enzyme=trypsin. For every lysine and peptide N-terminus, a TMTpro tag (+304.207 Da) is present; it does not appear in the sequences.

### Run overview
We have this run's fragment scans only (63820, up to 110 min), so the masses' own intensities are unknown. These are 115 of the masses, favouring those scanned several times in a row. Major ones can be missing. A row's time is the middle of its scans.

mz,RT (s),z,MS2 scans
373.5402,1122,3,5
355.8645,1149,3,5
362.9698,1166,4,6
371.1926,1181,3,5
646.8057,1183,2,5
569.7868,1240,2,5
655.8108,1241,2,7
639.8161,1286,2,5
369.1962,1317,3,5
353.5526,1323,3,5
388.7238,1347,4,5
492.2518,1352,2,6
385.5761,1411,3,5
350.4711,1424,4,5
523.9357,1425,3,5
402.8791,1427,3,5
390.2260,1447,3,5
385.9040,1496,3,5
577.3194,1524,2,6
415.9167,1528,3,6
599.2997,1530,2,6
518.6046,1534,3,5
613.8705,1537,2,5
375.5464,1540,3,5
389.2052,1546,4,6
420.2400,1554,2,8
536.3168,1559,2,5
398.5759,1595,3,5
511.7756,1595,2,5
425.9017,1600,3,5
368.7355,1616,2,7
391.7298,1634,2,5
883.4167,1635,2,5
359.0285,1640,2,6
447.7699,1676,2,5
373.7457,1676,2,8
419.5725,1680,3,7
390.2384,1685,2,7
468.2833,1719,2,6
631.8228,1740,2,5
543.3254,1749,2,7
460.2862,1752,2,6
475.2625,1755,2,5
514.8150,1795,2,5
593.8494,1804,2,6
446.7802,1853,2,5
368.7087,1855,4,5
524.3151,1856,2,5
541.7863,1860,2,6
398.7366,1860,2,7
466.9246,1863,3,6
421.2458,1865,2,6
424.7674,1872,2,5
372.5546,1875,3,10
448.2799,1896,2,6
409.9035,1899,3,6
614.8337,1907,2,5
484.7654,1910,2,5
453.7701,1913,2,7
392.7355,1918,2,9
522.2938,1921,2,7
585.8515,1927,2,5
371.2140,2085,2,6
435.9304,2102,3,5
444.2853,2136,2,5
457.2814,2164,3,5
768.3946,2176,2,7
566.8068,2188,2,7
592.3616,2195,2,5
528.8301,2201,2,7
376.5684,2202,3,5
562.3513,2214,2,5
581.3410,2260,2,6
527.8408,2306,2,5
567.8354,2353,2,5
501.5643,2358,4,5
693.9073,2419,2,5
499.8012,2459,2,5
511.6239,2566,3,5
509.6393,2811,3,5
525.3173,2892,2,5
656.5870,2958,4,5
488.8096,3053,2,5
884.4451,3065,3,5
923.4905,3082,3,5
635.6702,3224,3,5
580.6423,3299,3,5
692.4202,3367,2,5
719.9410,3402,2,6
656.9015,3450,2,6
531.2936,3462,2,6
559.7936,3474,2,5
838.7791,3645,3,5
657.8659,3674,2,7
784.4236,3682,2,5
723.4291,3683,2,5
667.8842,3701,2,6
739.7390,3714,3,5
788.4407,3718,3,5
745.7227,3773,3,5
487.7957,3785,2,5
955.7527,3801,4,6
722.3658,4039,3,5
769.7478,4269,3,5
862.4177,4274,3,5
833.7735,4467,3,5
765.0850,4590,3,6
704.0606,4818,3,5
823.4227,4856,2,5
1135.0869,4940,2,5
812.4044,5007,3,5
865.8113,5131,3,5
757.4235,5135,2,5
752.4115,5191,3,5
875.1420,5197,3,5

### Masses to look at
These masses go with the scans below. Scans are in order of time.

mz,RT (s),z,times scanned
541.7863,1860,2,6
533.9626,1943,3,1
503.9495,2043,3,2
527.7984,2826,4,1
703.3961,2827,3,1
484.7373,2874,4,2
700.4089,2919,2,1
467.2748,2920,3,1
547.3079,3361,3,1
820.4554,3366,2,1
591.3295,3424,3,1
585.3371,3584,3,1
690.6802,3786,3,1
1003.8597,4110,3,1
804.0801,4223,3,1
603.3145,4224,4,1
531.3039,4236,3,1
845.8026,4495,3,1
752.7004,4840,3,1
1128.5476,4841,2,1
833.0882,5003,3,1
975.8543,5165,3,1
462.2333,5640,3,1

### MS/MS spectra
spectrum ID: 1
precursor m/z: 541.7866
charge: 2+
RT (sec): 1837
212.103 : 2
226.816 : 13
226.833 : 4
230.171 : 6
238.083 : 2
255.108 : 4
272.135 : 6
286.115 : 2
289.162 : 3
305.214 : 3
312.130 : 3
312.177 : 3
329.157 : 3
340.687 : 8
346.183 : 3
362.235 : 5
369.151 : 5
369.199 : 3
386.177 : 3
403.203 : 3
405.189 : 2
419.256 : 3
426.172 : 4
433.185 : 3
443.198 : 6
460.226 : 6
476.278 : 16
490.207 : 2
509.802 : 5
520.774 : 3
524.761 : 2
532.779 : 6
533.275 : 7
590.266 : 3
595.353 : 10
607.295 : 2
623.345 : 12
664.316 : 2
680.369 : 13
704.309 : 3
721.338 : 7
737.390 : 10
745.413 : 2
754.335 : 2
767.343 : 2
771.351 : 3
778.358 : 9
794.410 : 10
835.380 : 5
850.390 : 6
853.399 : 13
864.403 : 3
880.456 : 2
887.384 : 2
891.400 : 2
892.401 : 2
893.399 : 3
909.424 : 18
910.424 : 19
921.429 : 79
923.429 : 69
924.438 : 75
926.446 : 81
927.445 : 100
Explained peaks: 289.162 (y2 +NR), 346.183 (y3 +G), 403.203 (y4 +G), 460.226 (y5 +G), 607.295 (y6 +F), 664.316 (y7 +G), 721.338 (y8 +G), 362.235 (b1 +G), 419.256 (b2 +G), 476.278 (b3 +G), 623.345 (b4 +F), 680.369 (b5 +G), 737.390 (b6 +G), 794.410 (b7 +G), 272.135 (y2-NH3), 329.157 (y3-NH3), 386.177 (y4-NH3), 443.198 (y5-NH3), 590.266 (y6-NH3), 704.309 (y8-NH3), 595.353 (a4), 532.779 (parent-H2O 2+), 533.275 (parent-NH3 2+), 305.214 (intact tag)
Top candidate: GGGFGGGNR, probability 0.99

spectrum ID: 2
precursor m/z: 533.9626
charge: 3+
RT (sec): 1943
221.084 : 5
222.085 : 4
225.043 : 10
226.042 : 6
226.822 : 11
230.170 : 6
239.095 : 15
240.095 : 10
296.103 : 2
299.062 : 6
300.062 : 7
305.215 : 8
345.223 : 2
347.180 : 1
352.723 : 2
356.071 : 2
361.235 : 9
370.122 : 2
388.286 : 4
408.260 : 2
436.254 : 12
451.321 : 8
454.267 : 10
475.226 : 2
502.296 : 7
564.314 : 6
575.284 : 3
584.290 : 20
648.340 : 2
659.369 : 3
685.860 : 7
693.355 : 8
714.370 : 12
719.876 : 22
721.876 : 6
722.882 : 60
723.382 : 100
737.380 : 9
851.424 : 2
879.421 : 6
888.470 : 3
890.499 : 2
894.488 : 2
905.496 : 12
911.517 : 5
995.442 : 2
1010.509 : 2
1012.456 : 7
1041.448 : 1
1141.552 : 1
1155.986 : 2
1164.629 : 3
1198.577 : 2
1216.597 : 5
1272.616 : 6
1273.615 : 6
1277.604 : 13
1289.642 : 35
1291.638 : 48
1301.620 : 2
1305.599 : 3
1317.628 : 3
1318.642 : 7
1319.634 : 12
Explained peaks: 451.321 (y1 +K), 361.235 (y3 2+ +NR), 454.267 (y5 2+ +GQ(+0.98)), 1164.629 (y7 +QE), 436.254 (b1 +M), 564.314 (b2 +Q), 693.355 (b3 +E), 879.421 (b5 +GQ(+0.98)), 575.284 (b7 2+ +NR), 352.723 (y3-NH3 2+), 890.499 (y5-NH3), 408.260 (a1), 851.424 (a5), 305.215 (intact tag)
Top candidate: MQEGQ(+0.98)NRK, probability 0.45; else another sequence or form, probability 0.55

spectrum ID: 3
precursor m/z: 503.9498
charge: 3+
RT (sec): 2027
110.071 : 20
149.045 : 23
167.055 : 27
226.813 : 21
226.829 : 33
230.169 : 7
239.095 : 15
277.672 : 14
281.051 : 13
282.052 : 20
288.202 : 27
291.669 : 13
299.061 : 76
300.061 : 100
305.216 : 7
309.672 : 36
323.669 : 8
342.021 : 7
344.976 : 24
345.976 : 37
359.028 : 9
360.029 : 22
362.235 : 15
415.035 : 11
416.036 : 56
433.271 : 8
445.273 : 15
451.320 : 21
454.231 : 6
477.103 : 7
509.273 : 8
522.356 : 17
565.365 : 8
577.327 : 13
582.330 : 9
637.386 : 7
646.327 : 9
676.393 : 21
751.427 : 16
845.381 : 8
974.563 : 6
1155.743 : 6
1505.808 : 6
Explained peaks: 451.320 (y1 +K), 522.356 (y2 +A), 637.386 (y3 +D), 751.427 (y4 +N), 362.235 (b1 +G), 509.273 (b2 +M(+15.99)), 646.327 (b3 +H), 323.669 (b3 2+), 445.273 (b2-CH4SO), 582.330 (b3-CH4SO), 110.071 (immonium H), 305.216 (intact tag)
Top candidate: GM(+15.99)HLNDAK, probability 0.90

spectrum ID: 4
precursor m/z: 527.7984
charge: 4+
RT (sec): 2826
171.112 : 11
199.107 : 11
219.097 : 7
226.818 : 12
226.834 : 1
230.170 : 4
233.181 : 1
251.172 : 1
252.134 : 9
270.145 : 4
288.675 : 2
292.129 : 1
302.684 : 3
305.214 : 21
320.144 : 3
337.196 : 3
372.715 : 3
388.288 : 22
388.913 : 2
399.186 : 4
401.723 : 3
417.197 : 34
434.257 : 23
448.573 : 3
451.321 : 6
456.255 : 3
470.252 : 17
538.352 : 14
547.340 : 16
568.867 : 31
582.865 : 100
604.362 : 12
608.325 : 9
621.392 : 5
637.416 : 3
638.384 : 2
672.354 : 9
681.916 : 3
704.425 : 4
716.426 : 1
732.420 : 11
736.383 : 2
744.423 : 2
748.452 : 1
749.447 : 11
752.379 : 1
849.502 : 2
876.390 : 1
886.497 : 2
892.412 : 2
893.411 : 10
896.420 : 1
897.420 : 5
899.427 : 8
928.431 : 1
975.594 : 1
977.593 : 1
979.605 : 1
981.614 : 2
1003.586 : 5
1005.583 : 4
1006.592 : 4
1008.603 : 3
Explained peaks: 451.321 (y1 +K), 538.352 (y2 +S), 637.416 (y3 +V), 288.675 (b2 2+ +RD), 401.723 (b4 2+ +PE), 470.252 (b5 2+ +H), 608.325 (b7 2+ +IY), 672.354 (b8 2+ +Q), 448.573 (b8 3+), 736.383 (b9 2+ +Q), 748.452 (y4-NH3), 305.214 (intact tag)
Top candidate: RDPEHIYQQVSK, probability 0.90

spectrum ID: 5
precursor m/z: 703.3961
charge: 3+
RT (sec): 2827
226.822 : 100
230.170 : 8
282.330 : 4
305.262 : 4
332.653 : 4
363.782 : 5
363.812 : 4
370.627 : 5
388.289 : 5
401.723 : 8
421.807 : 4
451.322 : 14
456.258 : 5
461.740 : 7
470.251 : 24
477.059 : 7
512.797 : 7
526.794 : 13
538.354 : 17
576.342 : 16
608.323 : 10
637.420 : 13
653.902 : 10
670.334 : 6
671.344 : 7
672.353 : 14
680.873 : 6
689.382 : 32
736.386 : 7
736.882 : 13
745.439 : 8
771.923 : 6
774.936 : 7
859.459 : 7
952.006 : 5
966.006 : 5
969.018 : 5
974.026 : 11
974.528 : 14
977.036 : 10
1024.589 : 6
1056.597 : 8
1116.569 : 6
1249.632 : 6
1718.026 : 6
Same neutral mass as scan 4, in a different charge state and at about the same time. The peaks in common include scan 4's b4 2+, b5 2+, b7 2+, b8 2+, b9 2+, y1, y2 and y3.
Explained peaks: 451.322 (y1 +K), 538.354 (y2 +S), 637.420 (y3 +V), 1056.597 (y6 +YQQ), 576.342 (b2 +RD), 401.723 (b4 2+ +PE), 470.251 (b5 2+ +H), 526.794 (b6 2+ +I), 608.323 (b7 2+ +Y), 672.353 (b8 2+ +Q), 736.386 (b9 2+ +Q), 461.740 (b5-NH3 2+)
Top candidate: RDPEHIYQQVSK, probability 0.99

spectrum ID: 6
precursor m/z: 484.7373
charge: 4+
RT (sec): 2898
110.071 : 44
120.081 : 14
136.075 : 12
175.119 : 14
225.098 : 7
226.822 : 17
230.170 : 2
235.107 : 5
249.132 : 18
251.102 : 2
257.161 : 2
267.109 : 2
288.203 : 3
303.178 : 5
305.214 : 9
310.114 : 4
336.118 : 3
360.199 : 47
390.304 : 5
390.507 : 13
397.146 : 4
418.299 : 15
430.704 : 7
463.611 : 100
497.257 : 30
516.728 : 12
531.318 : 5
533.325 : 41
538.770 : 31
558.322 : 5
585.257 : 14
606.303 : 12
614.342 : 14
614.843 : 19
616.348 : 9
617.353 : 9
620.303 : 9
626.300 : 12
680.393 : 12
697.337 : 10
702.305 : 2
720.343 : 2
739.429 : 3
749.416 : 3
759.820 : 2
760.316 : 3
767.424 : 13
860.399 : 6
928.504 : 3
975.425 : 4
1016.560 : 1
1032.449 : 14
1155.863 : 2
Explained peaks: 175.119 (y1 +R), 303.178 (y2 +Q), 360.199 (y3 +G), 497.257 (y4 +H), 249.132 (y4 2+), 626.300 (y5 +E), 697.337 (y6 +A), 860.399 (y7 +Y), 430.704 (y7 2+), 975.425 (y8 +D), 1032.449 (y9 +G), 516.728 (y9 2+), 585.257 (y10 2+ +H), 390.507 (y10 3+), 702.305 (y12 2+ +FS), 759.820 (y13 2+ +N(+0.98)), 418.299 (b1 +L), 533.325 (b2 +N(+0.98)), 680.393 (b3 +F), 767.424 (b4 +S), 538.770 (b7 2+ +HGD), 620.303 (b8 2+ +Y), 720.343 (b10 2+ +AE), 749.416 (b4-H2O), 390.304 (a1), 739.429 (a4), 225.098 (int. SH), 235.107 (int. FS), 267.109 (int. EH), 310.114 (int. HGD), 336.118 (int. GDY), 397.146 (int. SHGD), 110.071 (immonium H), 120.081 (immonium F), 136.075 (immonium Y), 305.214 (intact tag), 760.316 (y13 2+ 13C)
Top candidate: LN(+0.98)FSHGDYAEHGQR, probability 0.99

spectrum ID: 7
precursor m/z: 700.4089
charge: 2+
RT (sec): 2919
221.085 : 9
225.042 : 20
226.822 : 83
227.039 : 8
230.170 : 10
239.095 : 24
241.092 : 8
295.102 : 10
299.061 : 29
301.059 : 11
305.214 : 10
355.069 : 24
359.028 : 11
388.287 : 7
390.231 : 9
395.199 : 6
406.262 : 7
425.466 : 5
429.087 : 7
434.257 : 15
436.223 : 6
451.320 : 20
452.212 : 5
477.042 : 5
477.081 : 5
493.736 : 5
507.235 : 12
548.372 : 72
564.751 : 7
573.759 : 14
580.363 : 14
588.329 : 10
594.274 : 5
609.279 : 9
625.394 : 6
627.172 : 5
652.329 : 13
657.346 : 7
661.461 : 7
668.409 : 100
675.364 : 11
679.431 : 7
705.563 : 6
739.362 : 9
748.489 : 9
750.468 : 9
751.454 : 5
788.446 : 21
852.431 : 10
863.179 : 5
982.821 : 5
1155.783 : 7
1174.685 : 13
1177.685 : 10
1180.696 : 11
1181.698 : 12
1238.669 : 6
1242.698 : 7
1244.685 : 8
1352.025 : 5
Explained peaks: 451.320 (y1 +K), 548.372 (y2 +P), 661.461 (y3 +L), 748.489 (y4 +S), 434.257 (b1 +E), 652.329 (b3 +M(+15.99)A), 739.362 (b4 +S), 588.329 (b3-CH4SO), 675.364 (b4-CH4SO), 788.446 (b5-CH4SO), 406.262 (a1), 668.409 (parent-CH4SO 2+), 305.214 (intact tag)
Top candidate: EM(+15.99)ASLPK, probability 0.99

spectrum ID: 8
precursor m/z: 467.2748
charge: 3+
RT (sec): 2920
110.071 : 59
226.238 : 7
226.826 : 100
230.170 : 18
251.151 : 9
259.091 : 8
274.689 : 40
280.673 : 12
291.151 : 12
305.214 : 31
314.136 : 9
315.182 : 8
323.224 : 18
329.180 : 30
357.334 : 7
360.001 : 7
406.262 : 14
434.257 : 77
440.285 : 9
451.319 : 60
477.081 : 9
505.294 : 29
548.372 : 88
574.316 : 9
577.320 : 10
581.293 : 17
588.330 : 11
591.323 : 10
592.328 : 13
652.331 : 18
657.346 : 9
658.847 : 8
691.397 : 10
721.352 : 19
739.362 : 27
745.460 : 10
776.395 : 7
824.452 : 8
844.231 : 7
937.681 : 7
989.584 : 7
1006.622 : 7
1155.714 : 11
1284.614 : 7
Same neutral mass as scan 7, at another charge and at about the same time. Shared peaks include scan 7's b1, b3, b4, y1 and y2.
Explained peaks: 451.319 (y1 +K), 548.372 (y2 +P), 274.689 (y2 2+), 434.257 (b1 +E), 581.293 (b2 +M(+15.99)), 652.331 (b3 +A), 739.362 (b4 +S), 588.330 (b3-CH4SO), 721.352 (b4-H2O), 406.262 (a1), 305.214 (intact tag)
Top candidate: EM(+15.99)ASLPK, probability 0.99

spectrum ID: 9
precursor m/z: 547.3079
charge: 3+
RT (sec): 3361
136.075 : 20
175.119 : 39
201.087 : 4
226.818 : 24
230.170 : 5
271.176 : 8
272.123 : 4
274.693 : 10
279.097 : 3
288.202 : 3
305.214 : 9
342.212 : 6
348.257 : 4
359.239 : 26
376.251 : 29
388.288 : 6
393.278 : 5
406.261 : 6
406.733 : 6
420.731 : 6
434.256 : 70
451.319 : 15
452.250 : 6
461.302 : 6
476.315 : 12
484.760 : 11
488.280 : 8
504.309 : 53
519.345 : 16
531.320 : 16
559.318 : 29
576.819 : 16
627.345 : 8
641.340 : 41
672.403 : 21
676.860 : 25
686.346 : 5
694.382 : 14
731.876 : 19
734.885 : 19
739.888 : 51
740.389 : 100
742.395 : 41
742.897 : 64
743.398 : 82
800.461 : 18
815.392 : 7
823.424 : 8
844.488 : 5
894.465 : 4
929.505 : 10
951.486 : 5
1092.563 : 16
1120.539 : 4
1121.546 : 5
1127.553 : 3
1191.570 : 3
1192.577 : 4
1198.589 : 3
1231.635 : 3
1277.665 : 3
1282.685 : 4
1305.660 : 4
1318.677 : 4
Explained peaks: 175.119 (y1 +R), 288.202 (y2 +I), 359.239 (y3 +A), 488.280 (y4 +E), 559.318 (y5 +A), 672.403 (y6 +L), 800.461 (y7 +Q), 929.505 (y8 +E), 1092.563 (y9 +Y), 420.731 (b4 2+), 484.760 (b5 2+ +Q), 576.819 (b7 2+ +LA), 641.340 (b8 2+ +E), 676.860 (b9 2+ +A), 271.176 (y2-NH3), 342.212 (y3-NH3), 1231.635 (y10-NH3), 531.320 (b2-NH3), 694.382 (b3-NH3), 823.424 (b4-NH3), 951.486 (b5-NH3), 272.123 (int. AEA), 136.075 (immonium Y), 305.214 (intact tag)
Top candidate: SRYEQLAEAIR, probability 0.99

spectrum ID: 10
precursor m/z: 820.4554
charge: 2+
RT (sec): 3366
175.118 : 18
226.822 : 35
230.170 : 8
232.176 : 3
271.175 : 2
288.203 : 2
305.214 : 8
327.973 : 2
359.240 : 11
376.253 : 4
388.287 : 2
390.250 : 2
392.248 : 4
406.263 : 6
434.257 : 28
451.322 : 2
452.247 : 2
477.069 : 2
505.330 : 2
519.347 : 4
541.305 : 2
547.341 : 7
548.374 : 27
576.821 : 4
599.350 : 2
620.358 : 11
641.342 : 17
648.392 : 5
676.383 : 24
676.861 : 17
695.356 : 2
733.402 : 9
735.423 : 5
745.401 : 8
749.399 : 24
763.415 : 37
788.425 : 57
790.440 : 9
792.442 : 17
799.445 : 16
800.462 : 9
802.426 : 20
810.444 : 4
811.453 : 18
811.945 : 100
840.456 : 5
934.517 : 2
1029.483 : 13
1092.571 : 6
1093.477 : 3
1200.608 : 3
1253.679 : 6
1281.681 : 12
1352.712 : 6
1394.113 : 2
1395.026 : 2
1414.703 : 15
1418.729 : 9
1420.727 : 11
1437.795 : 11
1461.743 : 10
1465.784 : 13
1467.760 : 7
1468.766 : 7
Same neutral mass as scan 9, in a different charge state and at about the same time. Shared peaks include that scan's b7 2+, b8 2+, b9 2+, y1, y2, y3, y7 and y9.
Explained peaks: 175.118 (y1 +R), 288.203 (y2 +I), 359.240 (y3 +A), 800.462 (y7), 1092.571 (y9 +YE), 392.248 (b1 +S), 840.456 (b4 +RYE), 541.305 (b6 2+ +QL), 576.821 (b7 2+ +A), 1281.681 (b8 +E), 641.342 (b8 2+), 1352.712 (b9 +A), 676.861 (b9 2+), 1465.784 (b10 +I), 733.402 (b10 2+), 271.175 (y2-NH3), 1253.679 (a8), 1437.795 (a10), 811.453 (parent-H2O 2+), 811.945 (parent-NH3 2+), 305.214 (intact tag)
Top candidate: SRYEQLAEAIR, probability 0.99

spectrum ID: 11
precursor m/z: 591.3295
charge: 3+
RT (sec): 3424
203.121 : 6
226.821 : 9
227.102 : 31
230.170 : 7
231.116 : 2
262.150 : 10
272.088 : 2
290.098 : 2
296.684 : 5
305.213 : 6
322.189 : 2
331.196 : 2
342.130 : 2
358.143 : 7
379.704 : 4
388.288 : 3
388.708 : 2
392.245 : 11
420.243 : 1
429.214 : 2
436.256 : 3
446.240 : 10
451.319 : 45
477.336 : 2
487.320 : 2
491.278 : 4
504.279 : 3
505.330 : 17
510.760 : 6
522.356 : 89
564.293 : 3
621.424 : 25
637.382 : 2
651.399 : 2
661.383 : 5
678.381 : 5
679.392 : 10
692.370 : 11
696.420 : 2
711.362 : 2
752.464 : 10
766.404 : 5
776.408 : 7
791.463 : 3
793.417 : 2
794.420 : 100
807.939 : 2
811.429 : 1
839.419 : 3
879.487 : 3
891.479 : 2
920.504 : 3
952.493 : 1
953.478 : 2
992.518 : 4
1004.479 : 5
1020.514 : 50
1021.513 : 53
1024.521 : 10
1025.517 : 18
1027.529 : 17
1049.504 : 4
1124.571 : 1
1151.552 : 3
Explained peaks: 451.319 (y1 +K), 522.356 (y2 +A), 621.424 (y3 +V), 752.464 (y4 +M), 392.245 (b1 +S), 505.330 (b2 +I), 679.392 (b4 +SS), 794.420 (b5 +D), 891.479 (b6 +P), 1020.514 (b7 +E), 1151.552 (b8 +M), 487.320 (b2-H2O), 661.383 (b4-H2O), 776.408 (b5-H2O), 477.336 (a2), 651.399 (a4), 992.518 (a7), 203.121 (int. MV-CO), 227.102 (int. PE), 231.116 (int. MV), 272.088 (int. SSD-H2O), 290.098 (int. SSD), 342.130 (int. DPE), 358.143 (int. PEM), 305.213 (intact tag), 1021.513 (b7 13C)
Top candidate: SISSDPEMVAK, probability 0.99
Looks chimeric with: MIEIESR/2 at m/z 591.33, with 262.150 (y2), 504.279 (y4), 678.381 (b3), 791.463 (b4), 920.504 (b5)

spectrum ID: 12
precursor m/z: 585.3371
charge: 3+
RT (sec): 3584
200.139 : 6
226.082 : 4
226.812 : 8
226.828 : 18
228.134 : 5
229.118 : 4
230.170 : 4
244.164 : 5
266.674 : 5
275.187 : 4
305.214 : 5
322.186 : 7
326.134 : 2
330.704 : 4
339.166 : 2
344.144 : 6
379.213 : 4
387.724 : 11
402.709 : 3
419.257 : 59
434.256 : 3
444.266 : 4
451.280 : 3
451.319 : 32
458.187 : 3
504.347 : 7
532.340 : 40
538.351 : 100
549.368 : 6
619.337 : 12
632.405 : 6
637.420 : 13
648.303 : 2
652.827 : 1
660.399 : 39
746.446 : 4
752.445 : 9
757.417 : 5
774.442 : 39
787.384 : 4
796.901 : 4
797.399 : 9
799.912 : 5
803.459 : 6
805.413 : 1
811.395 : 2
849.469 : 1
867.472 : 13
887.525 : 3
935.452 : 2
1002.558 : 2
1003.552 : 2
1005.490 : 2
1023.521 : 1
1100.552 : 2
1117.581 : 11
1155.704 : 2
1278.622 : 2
Explained peaks: 451.319 (y1 +K), 538.351 (y2 +S), 637.420 (y3 +V), 752.445 (y4 +D), 867.472 (y5 +D), 419.257 (b1 +N), 532.340 (b2 +L), 660.399 (b3 +Q), 774.442 (b4 +N), 887.525 (b5 +L), 1002.558 (b6 +D), 1117.581 (b7 +D), 849.469 (y5-H2O), 757.417 (b4-NH3), 1100.552 (b7-NH3), 504.347 (a2), 632.405 (a3), 746.446 (a4), 200.139 (int. NL-CO), 228.134 (int. NL), 229.118 (int. LD), 344.144 (int. LDD), 458.187 (int. NLDD), 305.214 (intact tag)
Top candidate: NLQNLDDVSK, probability 0.99

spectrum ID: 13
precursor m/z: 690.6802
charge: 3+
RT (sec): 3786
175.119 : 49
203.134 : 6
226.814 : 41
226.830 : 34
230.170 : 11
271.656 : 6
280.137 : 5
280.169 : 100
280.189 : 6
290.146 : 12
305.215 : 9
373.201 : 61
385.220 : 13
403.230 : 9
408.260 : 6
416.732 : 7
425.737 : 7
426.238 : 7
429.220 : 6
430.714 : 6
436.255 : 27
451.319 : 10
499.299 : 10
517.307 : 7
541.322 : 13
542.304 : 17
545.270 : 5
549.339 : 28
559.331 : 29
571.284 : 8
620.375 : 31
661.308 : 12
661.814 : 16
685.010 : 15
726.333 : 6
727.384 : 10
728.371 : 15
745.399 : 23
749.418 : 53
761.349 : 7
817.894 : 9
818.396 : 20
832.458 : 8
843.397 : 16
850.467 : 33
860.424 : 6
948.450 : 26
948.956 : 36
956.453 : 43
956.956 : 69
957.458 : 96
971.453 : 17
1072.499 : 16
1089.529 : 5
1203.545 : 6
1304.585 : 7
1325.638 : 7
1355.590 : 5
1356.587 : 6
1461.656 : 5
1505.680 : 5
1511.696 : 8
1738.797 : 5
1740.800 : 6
Explained peaks: 175.119 (y1 +R), 290.146 (y2 +D), 559.331 (y4 +IR), 280.169 (y4 2+), 745.399 (y6 +AD), 373.201 (y6 2+), 860.424 (y7 +D), 430.714 (y7 2+), 1089.529 (y9 +TQ), 545.270 (y9 2+), 661.308 (y11 2+ +TM), 761.349 (y13 2+ +AE), 817.894 (y14 2+ +L), 436.255 (b1 +M), 549.339 (b2 +L), 620.375 (b3 +A), 749.418 (b4 +E), 850.467 (b5 +T), 1325.638 (b9), 1511.696 (b11 +AD), 429.220 (y3-NH3), 541.322 (y4-H2O), 542.304 (y4-NH3), 271.656 (y4-NH3 2+), 727.384 (y6-H2O), 728.371 (y6-NH3), 843.397 (y7-NH3), 971.453 (y8-NH3), 1072.499 (y9-NH3), 1203.545 (y10-NH3), 1304.585 (y11-NH3), 832.458 (b5-H2O), 408.260 (a1), 685.010 (parent-NH3 3+), 385.220 (int. DIR), 305.215 (intact tag), 661.814 (y11 2+ 13C)
Top candidate: MLAETMTQDADIRDR, probability 0.99

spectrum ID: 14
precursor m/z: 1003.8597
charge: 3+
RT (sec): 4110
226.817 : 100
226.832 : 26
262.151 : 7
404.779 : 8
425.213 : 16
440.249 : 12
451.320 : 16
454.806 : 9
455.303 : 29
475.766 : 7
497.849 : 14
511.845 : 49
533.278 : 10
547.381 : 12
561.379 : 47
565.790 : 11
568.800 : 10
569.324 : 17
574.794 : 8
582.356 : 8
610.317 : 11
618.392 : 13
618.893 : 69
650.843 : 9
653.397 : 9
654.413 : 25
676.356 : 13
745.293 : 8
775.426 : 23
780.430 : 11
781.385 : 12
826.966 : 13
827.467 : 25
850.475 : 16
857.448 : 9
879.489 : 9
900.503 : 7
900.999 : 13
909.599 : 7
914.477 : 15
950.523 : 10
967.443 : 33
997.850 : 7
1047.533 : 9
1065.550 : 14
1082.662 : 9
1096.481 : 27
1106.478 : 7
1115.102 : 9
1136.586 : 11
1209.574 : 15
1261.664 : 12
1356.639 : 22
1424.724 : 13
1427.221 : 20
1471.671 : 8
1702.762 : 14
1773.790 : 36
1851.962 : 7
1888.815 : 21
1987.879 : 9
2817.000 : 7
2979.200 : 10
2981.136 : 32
Explained peaks: 262.151 (y2 +SR), 425.213 (y3 +Y), 781.385 (y6 +QVE), 967.443 (y8 +GE), 1096.481 (y9 +E), 1209.574 (y10 +L), 1356.639 (y11 +F), 1471.671 (y12 +D), 1702.762 (y15 +GSS), 1773.790 (y16 +A), 1888.815 (y17 +N(+0.98)), 1987.879 (y18 +V), 404.779 (b2 2+ +KA), 909.599 (b3 +T), 455.303 (b3 2+), 511.845 (b4 2+ +I), 561.379 (b5 2+ +V), 618.893 (b6 2+ +N(+0.98)), 654.413 (b7 2+ +A), 827.467 (b11 2+), 900.999 (b12 2+ +F), 1115.102 (b16 2+), 997.850 (parent-H2O 3+)
Top candidate: KATIVN(+0.98)AGSSDFLEGEQVEYSR, probability 0.99

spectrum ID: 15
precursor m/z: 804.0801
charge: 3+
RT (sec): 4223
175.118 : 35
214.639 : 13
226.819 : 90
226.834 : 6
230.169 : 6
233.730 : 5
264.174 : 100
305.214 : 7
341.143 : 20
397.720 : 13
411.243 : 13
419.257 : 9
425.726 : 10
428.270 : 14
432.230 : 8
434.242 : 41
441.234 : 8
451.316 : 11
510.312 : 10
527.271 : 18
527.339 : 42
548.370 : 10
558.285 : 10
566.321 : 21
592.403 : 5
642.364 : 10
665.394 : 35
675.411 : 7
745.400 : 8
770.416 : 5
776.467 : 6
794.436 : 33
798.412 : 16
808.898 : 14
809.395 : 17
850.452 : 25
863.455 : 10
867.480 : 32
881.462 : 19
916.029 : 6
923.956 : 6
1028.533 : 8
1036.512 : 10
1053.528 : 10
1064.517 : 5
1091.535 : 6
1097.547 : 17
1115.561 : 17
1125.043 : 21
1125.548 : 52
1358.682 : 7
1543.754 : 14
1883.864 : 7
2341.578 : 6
Explained peaks: 175.118 (y1 +R), 428.270 (y3 +PR), 214.639 (y3 2+), 527.339 (y4 +V), 264.174 (y4 2+), 642.364 (y5 +D), 770.416 (y6 +Q), 867.480 (y7 +P), 434.242 (y7 2+), 1053.528 (y9 +GE), 527.271 (y9 2+), 808.898 (y14 2+), 419.257 (b2 +GG), 566.321 (b3 +F), 665.394 (b4 +V), 794.436 (b5 +E), 881.462 (b6 +S), 1028.533 (b7 +F), 1115.561 (b8 +S), 1543.754 (b12), 1883.864 (b15 +PQD), 411.243 (y3-NH3), 510.312 (y4-NH3), 850.452 (y7-NH3), 425.726 (y7-NH3 2+), 1036.512 (y9-NH3), 863.455 (b6-H2O), 1097.547 (b8-H2O), 798.412 (parent-NH3 3+), 341.143 (int. PQD), 305.214 (intact tag), 809.395 (y14 2+ 13C)
Top candidate: GGFVESFSLEGEPQDVPRR, probability 0.99

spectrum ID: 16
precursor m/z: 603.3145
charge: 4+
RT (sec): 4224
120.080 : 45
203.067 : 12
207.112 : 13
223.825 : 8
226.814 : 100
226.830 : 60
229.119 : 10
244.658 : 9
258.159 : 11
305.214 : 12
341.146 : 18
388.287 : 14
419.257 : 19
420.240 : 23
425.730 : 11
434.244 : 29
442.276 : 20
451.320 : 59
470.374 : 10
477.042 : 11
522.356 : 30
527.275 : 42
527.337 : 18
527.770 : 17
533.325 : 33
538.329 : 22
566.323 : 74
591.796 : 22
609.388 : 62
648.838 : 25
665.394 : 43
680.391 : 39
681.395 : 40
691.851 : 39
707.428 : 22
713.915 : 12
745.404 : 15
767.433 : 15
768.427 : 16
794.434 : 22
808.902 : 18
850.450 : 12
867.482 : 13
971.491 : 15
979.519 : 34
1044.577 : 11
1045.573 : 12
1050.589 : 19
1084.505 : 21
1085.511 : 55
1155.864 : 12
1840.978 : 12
Same neutral mass as scan 15, in a different charge state and at about the same time. Recurring here: scan 15's b3, b4, b5, y4, y7, y7 2+, y9 2+ and y14 2+.
Explained peaks: 527.337 (y4), 867.482 (y7 +PQD), 434.244 (y7 2+), 527.275 (y9 2+ +GE), 591.796 (y10 2+ +E), 691.851 (y12 2+ +SL), 808.902 (y14 2+ +SF), 419.257 (b2 +GG), 566.323 (b3 +F), 665.394 (b4 +V), 794.434 (b5 +E), 850.450 (y7-NH3), 425.730 (y7-NH3 2+), 538.329 (a3), 341.146 (int. PQD), 120.080 (immonium F), 305.214 (intact tag)
Top candidate: GGFVESFSLEGEPQDVPRR, probability 0.99

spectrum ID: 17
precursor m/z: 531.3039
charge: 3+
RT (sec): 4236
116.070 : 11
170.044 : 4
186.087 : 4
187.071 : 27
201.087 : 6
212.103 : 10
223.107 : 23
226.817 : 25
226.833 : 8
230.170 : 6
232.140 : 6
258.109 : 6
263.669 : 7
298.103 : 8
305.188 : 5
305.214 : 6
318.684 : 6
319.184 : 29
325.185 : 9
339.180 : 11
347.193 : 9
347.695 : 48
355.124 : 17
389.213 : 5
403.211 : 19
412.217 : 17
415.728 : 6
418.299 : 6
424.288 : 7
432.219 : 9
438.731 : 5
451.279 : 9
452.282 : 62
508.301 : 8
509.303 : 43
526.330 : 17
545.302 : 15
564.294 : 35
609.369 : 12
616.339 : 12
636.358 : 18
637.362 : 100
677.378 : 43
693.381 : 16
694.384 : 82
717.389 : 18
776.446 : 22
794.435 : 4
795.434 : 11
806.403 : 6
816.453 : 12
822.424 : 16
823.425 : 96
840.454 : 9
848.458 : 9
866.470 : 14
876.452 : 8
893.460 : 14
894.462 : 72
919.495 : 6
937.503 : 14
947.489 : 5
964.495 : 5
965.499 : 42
Explained peaks: 232.140 (y2 +GR), 432.219 (y4 +AE), 545.302 (y5 +I), 616.339 (y6 +A), 717.389 (y7 +T), 816.453 (y8 +V), 564.294 (b3 +GSD), 677.378 (b4 +L), 776.446 (b5 +V), 305.214 (intact tag)
Top candidate: GSDLVVTAIAEGR, probability 0.90

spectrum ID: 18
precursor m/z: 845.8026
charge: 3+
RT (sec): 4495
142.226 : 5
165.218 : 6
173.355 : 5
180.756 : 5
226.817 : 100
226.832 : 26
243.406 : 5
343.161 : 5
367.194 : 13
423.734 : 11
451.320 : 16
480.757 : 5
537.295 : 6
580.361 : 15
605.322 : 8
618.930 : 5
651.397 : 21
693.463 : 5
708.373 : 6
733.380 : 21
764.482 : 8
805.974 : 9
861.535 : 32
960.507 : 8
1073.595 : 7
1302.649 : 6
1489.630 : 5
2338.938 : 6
Explained peaks: 451.320 (y1 +K), 580.361 (y2 +E), 651.397 (y3 +A), 764.482 (y4 +L), 861.535 (y5 +P), 605.322 (b3 +DGQ), 733.380 (b4 +Q), 960.507 (b6 +LN), 1073.595 (b7 +L), 1302.649 (b9 +DN), 343.161 (int. NLD)
Top candidate: DGQQLNLDNIGTTPLAEK, probability 0.99

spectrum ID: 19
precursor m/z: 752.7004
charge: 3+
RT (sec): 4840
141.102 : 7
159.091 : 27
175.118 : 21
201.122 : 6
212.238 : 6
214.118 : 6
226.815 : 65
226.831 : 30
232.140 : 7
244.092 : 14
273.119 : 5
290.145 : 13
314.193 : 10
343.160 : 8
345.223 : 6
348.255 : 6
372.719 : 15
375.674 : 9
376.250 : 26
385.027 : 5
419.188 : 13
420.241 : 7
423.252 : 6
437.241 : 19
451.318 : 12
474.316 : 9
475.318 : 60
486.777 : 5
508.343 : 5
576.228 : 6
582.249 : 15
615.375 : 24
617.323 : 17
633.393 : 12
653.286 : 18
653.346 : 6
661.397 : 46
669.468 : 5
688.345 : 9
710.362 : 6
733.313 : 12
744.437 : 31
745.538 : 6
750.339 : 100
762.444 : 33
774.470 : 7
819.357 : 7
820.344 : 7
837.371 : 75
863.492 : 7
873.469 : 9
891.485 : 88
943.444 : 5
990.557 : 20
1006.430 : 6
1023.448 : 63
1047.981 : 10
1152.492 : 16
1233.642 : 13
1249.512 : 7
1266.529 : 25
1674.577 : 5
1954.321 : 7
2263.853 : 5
Explained peaks: 175.118 (y1 +R), 290.145 (y2 +D), 419.188 (y3 +E), 582.249 (y4 +Y), 653.286 (y5 +A), 750.339 (y6 +P), 375.674 (y6 2+), 837.371 (y7 +S), 1023.448 (y8 +W), 1152.492 (y9 +E), 1266.529 (y10 +N), 376.250 (b1 +A), 475.318 (b2 +V), 661.397 (b3 +W), 762.444 (b4 +T), 891.485 (b5 +E), 990.557 (b6 +V), 1233.642 (b8 +NE), 273.119 (y2-NH3), 733.313 (y6-NH3), 819.357 (y7-H2O), 820.344 (y7-NH3), 1006.430 (y8-NH3), 1249.512 (y10-NH3), 744.437 (b4-H2O), 873.469 (b5-H2O), 348.255 (a1), 863.492 (a5), 214.118 (int. VN), 244.092 (int. NE), 343.160 (int. EVN), 576.228 (int. PAYED), 159.091 (immonium W)
Top candidate: AVWTEVNEWSPAYEDR, probability 0.99

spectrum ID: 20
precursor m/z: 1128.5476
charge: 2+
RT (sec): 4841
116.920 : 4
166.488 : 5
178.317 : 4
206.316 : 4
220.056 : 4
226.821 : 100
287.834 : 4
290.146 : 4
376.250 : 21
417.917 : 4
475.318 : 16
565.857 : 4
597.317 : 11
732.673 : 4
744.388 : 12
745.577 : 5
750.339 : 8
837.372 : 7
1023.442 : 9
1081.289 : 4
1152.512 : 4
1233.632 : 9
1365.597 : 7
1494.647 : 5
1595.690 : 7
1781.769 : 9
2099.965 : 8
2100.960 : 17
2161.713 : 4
The same neutral mass as scan 19, at another charge and at about the same time. Recurring here: that scan's b1, b2, b8, y2, y6, y7 and y8.
Explained peaks: 290.146 (y2 +DR), 750.339 (y6), 837.372 (y7 +S), 1023.442 (y8 +W), 1365.597 (y11 +VNE), 1494.647 (y12 +E), 1595.690 (y13 +T), 1781.769 (y14 +W), 376.250 (b1 +A), 475.318 (b2 +V), 1233.632 (b8)
Top candidate: AVWTEVNEWSPAYEDR, probability 0.99

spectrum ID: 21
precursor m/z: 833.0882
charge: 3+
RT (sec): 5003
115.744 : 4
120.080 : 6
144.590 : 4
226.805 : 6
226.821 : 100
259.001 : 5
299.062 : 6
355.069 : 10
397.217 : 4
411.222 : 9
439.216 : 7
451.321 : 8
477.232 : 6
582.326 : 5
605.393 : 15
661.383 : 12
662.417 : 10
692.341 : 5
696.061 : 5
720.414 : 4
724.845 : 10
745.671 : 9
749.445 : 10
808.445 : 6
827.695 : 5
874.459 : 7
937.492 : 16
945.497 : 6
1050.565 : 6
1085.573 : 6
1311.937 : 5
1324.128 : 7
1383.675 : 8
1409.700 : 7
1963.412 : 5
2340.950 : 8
Explained peaks: 874.459 (y8), 945.497 (y9 +A), 661.383 (b3 +ELN), 808.445 (b4 +F), 937.492 (b5 +E), 1050.565 (b6 +I), 1383.675 (y14-CH4SO), 120.080 (immonium F)
Top candidate: ELNFEIPNSGM(+15.99)AGSLEEALR, probability 0.90

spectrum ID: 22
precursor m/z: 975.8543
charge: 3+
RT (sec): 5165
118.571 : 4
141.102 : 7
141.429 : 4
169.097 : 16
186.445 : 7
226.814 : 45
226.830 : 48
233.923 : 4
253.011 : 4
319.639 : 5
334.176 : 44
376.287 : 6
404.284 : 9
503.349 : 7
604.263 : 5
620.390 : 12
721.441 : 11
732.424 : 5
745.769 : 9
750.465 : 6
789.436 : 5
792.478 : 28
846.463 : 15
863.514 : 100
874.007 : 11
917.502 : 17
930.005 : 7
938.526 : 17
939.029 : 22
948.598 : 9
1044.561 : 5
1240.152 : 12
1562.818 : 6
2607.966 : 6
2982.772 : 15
Explained peaks: 334.176 (y3 +PAF), 404.284 (b1 +V), 503.349 (b2 +V), 732.424 (b4 +ND), 846.463 (b5 +N), 917.502 (b6 +A), 874.007 (b11 2+), 938.526 (b12 2+ +E), 1044.561 (b14 2+ +PD), 1240.152 (b17 2+ +YLD), 930.005 (b12-NH3 2+), 376.287 (a1), 604.263 (int. PDYLD), 939.029 (b12 2+ 13C)
Top candidate: VVNDNAPQTAKEPDYLDIPAF, probability 0.99

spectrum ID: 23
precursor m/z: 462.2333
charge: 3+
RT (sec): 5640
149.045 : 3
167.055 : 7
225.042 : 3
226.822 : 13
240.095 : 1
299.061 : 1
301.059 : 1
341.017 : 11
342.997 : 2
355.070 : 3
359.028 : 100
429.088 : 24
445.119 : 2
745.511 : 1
Explained peaks: none
Top candidate: unidentified

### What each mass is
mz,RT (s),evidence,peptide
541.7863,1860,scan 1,GGGFGGGNR
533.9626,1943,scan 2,MQEGQ(+0.98)NRK (only a guess)
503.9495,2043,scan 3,GM(+15.99)HLNDAK
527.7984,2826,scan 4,RDPEHIYQQVSK
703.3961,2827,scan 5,RDPEHIYQQVSK
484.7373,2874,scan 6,LN(+0.98)FSHGDYAEHGQR
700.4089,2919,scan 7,EM(+15.99)ASLPK
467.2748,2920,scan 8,EM(+15.99)ASLPK
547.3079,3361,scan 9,SRYEQLAEAIR
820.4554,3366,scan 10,SRYEQLAEAIR
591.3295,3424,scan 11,SISSDPEMVAK
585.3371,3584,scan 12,NLQNLDDVSK
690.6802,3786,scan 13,MLAETMTQDADIRDR
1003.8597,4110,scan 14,KATIVN(+0.98)AGSSDFLEGEQVEYSR
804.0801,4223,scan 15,GGFVESFSLEGEPQDVPRR
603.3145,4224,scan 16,GGFVESFSLEGEPQDVPRR
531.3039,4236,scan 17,GSDLVVTAIAEGR
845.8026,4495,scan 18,DGQQLNLDNIGTTPLAEK
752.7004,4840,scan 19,AVWTEVNEWSPAYEDR
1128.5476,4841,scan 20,AVWTEVNEWSPAYEDR
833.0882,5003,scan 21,ELNFEIPNSGM(+15.99)AGSLEEALR
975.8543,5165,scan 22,VVNDNAPQTAKEPDYLDIPAF
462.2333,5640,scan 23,not assigned